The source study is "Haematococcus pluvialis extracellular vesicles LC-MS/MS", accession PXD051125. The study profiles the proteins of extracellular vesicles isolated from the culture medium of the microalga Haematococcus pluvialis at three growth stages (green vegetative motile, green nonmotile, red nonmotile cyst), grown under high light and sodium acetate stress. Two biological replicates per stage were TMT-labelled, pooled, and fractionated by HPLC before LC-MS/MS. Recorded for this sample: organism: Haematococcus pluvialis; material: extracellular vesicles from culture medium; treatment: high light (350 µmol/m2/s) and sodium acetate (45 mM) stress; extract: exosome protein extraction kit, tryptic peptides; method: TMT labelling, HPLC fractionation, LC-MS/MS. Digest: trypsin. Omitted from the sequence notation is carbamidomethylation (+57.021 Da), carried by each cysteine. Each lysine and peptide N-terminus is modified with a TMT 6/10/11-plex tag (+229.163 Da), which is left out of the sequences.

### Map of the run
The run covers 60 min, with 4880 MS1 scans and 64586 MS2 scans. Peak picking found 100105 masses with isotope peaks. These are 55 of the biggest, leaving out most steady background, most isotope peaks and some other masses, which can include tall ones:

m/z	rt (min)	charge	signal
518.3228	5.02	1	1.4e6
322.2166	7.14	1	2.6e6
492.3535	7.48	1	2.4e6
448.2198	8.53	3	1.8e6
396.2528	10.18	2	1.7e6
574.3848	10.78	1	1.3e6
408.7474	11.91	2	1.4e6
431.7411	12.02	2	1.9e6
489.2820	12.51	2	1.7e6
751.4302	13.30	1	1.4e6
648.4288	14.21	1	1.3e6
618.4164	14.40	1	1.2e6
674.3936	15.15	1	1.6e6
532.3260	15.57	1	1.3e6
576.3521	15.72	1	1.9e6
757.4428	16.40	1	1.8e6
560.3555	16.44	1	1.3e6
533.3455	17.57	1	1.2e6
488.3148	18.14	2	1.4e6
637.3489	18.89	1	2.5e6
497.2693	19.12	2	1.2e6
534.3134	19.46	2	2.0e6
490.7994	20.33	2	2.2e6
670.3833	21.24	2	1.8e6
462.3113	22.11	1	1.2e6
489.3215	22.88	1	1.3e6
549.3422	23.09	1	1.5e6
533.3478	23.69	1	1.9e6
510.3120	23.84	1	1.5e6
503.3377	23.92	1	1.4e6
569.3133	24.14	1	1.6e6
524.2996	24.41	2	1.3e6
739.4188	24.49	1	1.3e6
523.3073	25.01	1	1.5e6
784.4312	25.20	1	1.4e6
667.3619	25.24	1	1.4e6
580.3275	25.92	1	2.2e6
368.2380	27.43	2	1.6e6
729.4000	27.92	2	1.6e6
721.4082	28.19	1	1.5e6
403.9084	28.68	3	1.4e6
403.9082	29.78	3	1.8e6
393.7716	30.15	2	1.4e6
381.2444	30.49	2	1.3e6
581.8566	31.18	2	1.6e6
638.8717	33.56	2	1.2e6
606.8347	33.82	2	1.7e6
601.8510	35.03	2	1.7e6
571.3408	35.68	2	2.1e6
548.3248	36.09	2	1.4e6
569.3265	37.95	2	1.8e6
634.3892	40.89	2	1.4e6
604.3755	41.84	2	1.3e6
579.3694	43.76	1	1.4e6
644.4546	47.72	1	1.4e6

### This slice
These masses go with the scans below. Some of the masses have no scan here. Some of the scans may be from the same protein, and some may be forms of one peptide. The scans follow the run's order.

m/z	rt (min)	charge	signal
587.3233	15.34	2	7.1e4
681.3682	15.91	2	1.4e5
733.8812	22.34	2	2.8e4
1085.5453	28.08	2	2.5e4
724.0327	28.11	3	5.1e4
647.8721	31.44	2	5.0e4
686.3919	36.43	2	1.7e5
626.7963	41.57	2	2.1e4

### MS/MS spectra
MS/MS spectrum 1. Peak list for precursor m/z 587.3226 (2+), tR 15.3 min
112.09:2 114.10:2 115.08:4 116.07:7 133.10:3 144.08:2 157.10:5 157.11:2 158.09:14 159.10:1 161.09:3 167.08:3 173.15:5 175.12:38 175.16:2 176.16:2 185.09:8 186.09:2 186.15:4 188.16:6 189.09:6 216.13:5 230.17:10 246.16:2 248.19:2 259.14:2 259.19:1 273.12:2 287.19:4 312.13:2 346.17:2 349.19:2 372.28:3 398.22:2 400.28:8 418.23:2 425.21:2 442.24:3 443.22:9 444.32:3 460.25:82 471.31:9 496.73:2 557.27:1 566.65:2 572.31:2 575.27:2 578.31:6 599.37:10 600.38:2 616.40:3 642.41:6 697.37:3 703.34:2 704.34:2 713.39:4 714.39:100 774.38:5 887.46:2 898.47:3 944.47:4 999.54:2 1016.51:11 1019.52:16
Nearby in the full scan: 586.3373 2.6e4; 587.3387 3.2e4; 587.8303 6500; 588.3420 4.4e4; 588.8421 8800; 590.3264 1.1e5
Assigned peaks: 112.09 immonium R-NH3, 157.10 internal-PS-CO, 157.11 y1-H2O, 158.09 y1-NH3, 161.09 internal-ST-CO, 167.08 internal-PS-H2O, 175.12 y1, 185.09 internal-PS, 189.09 internal-ST, 230.17 tag ion, 259.14 y2-NH3, 259.19 a1, 287.19 b1, 346.17 y3-NH3, 372.28 a2, 400.28 b2, 442.24 y4-H2O, 443.22 y4-NH3, 460.25 y4, 471.31 b3, 557.27 y5-H2O, 575.27 y5, 578.31 parent-H2O++, 599.37 b4, 697.37 b5-NH3, 703.34 y6, 714.39 b5, 774.38 y7, 887.46 y8, 898.47 b7, 999.54 b8
Best candidate: GLAQDPSTR (prob. 99%)

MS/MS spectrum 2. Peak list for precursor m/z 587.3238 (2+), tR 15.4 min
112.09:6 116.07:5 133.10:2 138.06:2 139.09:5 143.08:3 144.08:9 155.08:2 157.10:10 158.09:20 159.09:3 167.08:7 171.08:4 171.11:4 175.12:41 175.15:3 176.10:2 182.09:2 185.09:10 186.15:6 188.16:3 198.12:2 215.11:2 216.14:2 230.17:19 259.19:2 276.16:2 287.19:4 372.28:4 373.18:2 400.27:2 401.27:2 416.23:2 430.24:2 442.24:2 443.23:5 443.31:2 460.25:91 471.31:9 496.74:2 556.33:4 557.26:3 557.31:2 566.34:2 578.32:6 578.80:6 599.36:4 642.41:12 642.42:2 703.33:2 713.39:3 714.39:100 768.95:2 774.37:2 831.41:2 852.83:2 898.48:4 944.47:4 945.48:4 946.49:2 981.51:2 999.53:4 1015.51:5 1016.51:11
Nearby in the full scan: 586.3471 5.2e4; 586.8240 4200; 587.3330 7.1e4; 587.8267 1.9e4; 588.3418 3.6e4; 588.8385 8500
The same precursor as scan 1 and at about the same time. The peaks in common include scan 1's b4, b5, b7, b8, y1, y4, y6 and y7.
Assigned peaks: 112.09 immonium R-NH3, 157.10 internal-PS-CO, 158.09 y1-NH3, 167.08 internal-PS-H2O, 175.12 y1, 185.09 internal-PS, 230.17 tag ion, 259.19 a1, 276.16 y2, 287.19 b1, 372.28 a2, 400.27 b2, 442.24 y4-H2O, 443.23 y4-NH3, 443.31 a3, 460.25 y4, 471.31 b3, 557.26 y5-H2O, 578.32 parent-H2O++, 599.36 b4, 703.33 y6, 714.39 b5, 774.37 y7, 898.48 b7, 981.51 b8-H2O, 999.53 b8
Best candidate: GLAQDPSTR (prob. 99%)

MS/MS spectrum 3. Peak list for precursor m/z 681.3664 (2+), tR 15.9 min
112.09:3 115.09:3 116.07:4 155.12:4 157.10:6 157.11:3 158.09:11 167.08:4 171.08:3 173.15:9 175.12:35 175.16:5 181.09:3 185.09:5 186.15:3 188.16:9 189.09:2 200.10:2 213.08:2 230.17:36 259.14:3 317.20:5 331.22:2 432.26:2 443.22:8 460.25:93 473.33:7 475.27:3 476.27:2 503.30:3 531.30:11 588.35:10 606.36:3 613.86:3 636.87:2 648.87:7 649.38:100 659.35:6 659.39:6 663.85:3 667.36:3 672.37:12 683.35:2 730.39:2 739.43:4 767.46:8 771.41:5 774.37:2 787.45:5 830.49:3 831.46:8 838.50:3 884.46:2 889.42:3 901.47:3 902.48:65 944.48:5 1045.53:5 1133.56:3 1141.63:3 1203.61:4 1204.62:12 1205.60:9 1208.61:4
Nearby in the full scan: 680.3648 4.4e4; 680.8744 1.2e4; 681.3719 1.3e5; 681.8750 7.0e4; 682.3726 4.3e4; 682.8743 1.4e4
Against scan 2, this peptide measures about 188.09 Da heavier. Shared peaks include scan 2's y1, y4 and y7. Shifted by that mass: scan 2's b1 to 475.27 (b3 here), b2 to 588.35 (b4 here), b3 to 659.39 (b5 here), b4 to 787.45 (b6 here), b5 to 902.48 (b7 here).
Assigned peaks: 112.09 immonium R-NH3, 157.10 internal-PS-CO, 157.11 y1-H2O, 158.09 y1-NH3, 167.08 internal-PS-H2O, 171.08 internal-ST-H2O, 175.12 y1, 185.09 internal-PS, 189.09 internal-ST, 200.10 internal-AQ, 213.08 internal-DP, 230.17 tag ion, 259.14 y2-NH3, 317.20 b1, 443.22 y4-NH3, 460.25 y4, 475.27 b3, 588.35 b4, 659.39 b5, 774.37 y7, 787.45 b6, 884.46 b7-H2O, 902.48 b7, 944.48 y9, 1045.53 y10
Best candidate: STGLAQDPSTR (prob. 99%)

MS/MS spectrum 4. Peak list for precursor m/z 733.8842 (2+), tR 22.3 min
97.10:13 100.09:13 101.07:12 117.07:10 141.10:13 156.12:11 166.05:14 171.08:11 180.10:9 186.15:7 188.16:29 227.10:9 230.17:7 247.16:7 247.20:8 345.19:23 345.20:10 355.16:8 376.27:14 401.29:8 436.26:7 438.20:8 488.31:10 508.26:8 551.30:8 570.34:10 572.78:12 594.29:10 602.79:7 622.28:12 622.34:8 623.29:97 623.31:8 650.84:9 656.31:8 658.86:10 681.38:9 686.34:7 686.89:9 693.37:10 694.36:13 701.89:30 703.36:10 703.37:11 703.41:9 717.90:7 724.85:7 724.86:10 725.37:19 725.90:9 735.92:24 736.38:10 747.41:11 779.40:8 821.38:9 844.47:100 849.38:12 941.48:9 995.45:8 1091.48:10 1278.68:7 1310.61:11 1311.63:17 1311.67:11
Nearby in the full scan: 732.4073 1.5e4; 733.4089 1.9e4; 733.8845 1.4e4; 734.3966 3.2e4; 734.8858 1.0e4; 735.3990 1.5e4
Assigned peaks: 101.07 immonium Q, 345.20 b1, 355.16 internal-PEQ, 376.27 y1, 508.26 b2, 623.29 b3, 724.86 parent-H2O++, 725.37 parent-NH3++, 747.41 y4, 844.47 y5, 849.38 b5, 941.48 y6-H2O, 1091.48 b7
Best candidate: DYDPEQNK (prob. 90%)

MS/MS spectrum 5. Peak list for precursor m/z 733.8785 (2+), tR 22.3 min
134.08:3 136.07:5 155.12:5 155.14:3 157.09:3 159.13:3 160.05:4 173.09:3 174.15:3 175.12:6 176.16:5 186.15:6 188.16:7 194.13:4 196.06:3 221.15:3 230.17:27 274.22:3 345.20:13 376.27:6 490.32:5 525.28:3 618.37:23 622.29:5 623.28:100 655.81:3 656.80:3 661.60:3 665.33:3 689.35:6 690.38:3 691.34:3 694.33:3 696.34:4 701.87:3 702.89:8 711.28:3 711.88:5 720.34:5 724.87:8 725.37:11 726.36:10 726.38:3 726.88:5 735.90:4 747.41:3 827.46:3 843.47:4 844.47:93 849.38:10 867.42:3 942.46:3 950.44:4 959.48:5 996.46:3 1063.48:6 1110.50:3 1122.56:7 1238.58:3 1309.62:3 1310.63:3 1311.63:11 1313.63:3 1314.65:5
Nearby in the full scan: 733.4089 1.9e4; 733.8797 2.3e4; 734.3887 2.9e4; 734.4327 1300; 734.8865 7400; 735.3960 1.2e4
Same precursor as scan 4 and at about the same time. The peaks in common include that scan's b1, b3, b5, y1, y4 and y5.
Assigned peaks: 136.07 immonium Y, 230.17 tag ion, 345.20 b1, 376.27 y1, 490.32 y2, 618.37 y3, 623.28 b3, 720.34 b4, 724.87 parent-H2O++, 725.37 parent-NH3++, 747.41 y4, 827.46 y5-NH3, 844.47 y5, 849.38 b5, 942.46 y6-NH3, 959.48 y6, 1122.56 y7
Best candidate: DYDPEQNK (prob. 99%)

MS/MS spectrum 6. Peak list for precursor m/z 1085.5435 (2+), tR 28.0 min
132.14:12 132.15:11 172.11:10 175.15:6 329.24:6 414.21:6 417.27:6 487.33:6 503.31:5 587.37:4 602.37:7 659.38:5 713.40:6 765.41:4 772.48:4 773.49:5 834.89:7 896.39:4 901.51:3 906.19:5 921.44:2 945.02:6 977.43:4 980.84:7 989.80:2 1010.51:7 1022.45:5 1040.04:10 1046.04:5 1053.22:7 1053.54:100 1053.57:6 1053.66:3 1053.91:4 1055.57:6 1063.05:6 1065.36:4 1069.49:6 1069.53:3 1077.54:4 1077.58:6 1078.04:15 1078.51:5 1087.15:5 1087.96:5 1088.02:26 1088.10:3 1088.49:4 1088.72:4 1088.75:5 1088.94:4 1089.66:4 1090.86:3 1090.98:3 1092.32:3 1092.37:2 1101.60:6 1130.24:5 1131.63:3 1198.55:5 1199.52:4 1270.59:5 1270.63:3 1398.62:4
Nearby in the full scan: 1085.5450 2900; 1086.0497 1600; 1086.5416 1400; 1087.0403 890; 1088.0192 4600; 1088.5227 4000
Assigned peaks: 329.24 b1, 503.31 b3, 587.37 y3-CH4SO, 602.37 b4, 765.41 y4, 772.48 b6, 901.51 b7, 921.44 y15++, 1069.49 y7, 1101.60 b9, 1198.55 y8, 1398.62 y10
Best candidate: VSSVGIEAEGSCNM[Oxidation]QK (prob. 90%)

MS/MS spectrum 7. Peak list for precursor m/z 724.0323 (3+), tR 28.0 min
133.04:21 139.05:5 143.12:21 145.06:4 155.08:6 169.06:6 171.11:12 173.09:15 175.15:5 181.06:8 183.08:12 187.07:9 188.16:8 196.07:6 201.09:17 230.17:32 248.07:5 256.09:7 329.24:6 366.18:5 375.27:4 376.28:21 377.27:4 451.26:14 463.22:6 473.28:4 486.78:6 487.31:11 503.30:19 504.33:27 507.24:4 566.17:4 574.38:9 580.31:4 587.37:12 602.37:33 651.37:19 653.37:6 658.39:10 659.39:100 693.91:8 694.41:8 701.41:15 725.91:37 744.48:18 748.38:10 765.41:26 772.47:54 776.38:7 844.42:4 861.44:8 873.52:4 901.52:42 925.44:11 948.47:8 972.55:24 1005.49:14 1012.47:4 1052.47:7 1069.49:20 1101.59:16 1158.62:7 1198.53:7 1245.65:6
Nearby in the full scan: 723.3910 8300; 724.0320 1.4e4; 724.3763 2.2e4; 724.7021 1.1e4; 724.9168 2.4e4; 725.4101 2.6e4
The same neutral mass as scan 6, at another charge and at about the same time. The peaks in common include scan 6's b3, b4, b6, b7, b9, y4, y7 and y8.
Assigned peaks: 133.04 immonium C(cam), 143.12 internal-GI-CO, 145.06 internal-GS, 169.06 internal-EG-H2O, 171.11 internal-GI, 173.09 internal-EA-CO, 183.08 internal-EA-H2O, 187.07 internal-EG, 201.09 internal-EA, 230.17 tag ion, 248.07 internal-SC, 329.24 b1, 376.28 y1, 463.22 y5++, 487.31 y2-NH3, 503.30 b3, 504.33 y2, 574.38 a4, 587.37 y3-CH4SO, 602.37 b4, 651.37 y3, 659.39 b5, 701.41 y4-CH4SO, 744.48 a6, 748.38 y4-NH3, 765.41 y4, 772.47 b6, 861.44 y5-CH4SO, 873.52 a7, 901.52 b7, 925.44 y5, 948.47 y6-CH4SO, 972.55 b8, 1005.49 y7-CH4SO, 1012.47 y6, 1052.47 y7-NH3, 1069.49 y7, 1101.59 b9, 1158.62 b10, 1198.53 y8, 1245.65 b11
Best candidate: VSSVGIEAEGSCNM[Oxidation]QK (prob. 99%)

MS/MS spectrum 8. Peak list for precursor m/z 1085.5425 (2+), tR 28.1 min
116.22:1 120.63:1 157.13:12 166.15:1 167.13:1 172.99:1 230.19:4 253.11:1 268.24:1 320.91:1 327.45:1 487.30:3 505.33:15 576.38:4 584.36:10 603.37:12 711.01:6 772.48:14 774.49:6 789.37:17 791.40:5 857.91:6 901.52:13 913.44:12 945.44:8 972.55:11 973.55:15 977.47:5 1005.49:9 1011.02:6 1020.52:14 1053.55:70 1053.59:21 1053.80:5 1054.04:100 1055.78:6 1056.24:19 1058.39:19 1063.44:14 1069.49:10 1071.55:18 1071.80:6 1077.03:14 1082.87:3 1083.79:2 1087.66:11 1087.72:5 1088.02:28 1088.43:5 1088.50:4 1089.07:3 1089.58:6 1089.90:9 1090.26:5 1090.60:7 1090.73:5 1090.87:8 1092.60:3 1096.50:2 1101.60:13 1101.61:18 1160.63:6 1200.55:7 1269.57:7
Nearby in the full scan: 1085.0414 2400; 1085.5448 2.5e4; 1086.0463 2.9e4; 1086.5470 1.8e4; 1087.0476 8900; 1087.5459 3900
Same precursor as scan 6 and at about the same time. Recurring here: scan 6's b6, b7, b9 and y7.
Assigned peaks: 487.30 y2-NH3, 584.36 b4-H2O, 772.48 b6, 901.52 b7, 972.55 b8, 1053.55 parent-CH4SO++, 1054.04 parent-CH4SO++ M+1, 1069.49 y7, 1077.03 parent-NH3++, 1101.60 b9, 1269.57 y9
Best candidate: VSSVGIEAEGSCNM[Oxidation]QK (prob. 90%)

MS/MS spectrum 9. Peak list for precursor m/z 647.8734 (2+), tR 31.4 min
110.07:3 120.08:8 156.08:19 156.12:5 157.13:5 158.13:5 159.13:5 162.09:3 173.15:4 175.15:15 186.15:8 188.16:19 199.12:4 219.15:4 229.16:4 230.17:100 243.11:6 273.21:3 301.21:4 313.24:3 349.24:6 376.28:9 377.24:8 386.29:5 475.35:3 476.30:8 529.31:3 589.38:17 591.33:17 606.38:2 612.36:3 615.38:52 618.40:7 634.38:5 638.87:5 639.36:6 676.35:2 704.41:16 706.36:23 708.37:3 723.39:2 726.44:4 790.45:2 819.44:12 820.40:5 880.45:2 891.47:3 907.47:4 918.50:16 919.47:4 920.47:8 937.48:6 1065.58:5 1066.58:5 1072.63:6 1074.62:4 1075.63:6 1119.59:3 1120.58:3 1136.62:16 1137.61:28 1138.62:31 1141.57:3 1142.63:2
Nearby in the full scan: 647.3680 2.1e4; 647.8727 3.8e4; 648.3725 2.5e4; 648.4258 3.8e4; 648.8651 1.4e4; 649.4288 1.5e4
Assigned peaks: 120.08 immonium F, 230.17 tag ion, 349.24 a1, 376.28 y1, 377.24 b1, 475.35 y2, 476.30 b2, 589.38 y3, 591.33 b3, 638.87 parent-H2O++, 639.36 parent-NH3++, 704.41 y4, 706.36 b4, 819.44 y5, 820.40 b5, 891.47 a6, 918.50 y6, 919.47 b6
Best candidate: FVDDNVK (prob. 99%)

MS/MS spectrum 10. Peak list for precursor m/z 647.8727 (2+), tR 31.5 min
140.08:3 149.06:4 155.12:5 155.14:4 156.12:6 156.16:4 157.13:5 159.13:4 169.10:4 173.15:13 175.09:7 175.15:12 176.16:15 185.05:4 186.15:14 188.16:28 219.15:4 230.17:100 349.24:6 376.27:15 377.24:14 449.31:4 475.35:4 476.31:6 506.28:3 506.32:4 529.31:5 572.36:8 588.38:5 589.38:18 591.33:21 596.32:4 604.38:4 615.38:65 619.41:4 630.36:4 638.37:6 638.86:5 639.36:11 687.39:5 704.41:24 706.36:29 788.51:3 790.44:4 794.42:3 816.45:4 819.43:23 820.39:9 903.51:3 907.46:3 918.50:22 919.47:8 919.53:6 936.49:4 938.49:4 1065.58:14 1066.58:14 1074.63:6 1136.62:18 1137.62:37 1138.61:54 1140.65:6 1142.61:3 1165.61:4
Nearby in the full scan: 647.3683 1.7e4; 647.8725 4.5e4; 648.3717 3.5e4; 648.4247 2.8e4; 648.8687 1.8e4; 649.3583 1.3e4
The same precursor as scan 9 and at about the same time. Shared peaks include that scan's b4, b5, b6, y1, y3, y4, y5 and y6.
Assigned peaks: 230.17 tag ion, 349.24 a1, 376.27 y1, 377.24 b1, 476.31 b2, 572.36 y3-NH3, 589.38 y3, 591.33 b3, 638.86 parent-H2O++, 639.36 parent-NH3++, 687.39 y4-NH3, 704.41 y4, 706.36 b4, 819.43 y5, 820.39 b5, 918.50 y6, 919.47 b6
Best candidate: FVDDNVK (prob. 99%)

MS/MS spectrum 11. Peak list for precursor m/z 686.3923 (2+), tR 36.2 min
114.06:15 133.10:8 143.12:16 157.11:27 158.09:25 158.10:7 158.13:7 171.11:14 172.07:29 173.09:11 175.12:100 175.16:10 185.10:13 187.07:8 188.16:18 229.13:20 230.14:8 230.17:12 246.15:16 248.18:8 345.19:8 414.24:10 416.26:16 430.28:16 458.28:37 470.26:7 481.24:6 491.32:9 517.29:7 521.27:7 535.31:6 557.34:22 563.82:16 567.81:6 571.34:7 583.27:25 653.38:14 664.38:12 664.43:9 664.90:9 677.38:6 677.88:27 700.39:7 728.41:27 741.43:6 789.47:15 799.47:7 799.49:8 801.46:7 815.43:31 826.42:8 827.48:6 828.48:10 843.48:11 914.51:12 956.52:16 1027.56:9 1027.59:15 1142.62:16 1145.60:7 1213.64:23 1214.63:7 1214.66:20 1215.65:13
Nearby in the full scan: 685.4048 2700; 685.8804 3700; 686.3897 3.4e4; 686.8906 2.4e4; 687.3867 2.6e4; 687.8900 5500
Assigned peaks: 143.12 internal-AV-CO, 157.11 y1-H2O, 158.09 y1-NH3, 171.11 internal-AV, 172.07 internal-GN, 175.12 y1, 229.13 y2-NH3, 230.17 tag ion, 246.15 y2, 345.19 b1, 416.26 y4, 430.28 a2, 458.28 b2, 557.34 b3, 677.38 parent-H2O++, 677.88 parent-NH3++, 728.41 b5, 799.49 a6, 815.43 y8, 827.48 b6, 914.51 y9, 956.52 b7, 1027.56 b8, 1027.59 y10
Best candidate: DIVGNVEAVAR (prob. 99%)

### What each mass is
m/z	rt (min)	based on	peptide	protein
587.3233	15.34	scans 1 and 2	GLAQDPSTR	psaB
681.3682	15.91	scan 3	STGLAQDPSTR	psaB
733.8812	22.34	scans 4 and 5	DYDPEQNK	psaB
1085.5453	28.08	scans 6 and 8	VSSVGIEAEGSCNM[Oxidation]QK	CobW C-terminal domain-containing protein (A0A699YY99)
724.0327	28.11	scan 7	VSSVGIEAEGSCNM[Oxidation]QK	CobW C-terminal domain-containing protein (A0A699YY99)
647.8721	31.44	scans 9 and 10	FVDDNVK	CobW C-terminal domain-containing protein (A0A699YY99)
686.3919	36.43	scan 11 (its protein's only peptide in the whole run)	DIVGNVEAVAR	AAA domain-containing protein (A0A699Z4S1) (rests on one peptide)
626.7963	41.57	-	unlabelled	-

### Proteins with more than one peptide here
- Scans 1, 2, 3, 4 and 5: 3 peptides of Photosystem I P700 chlorophyll a apoprotein A2 (psaB, A0A0S2ID14, Haematococcus lacustris). These scans cover residues 10-20 and 398-405 of its 735 residues.
- Scans 6, 7, 8, 9 and 10: 2 peptides of CobW C-terminal domain-containing protein (HaLaN_02940, A0A699YY99, Haematococcus lacustris). These scans cover residues 113-119 and 192-207 of its 249 residues.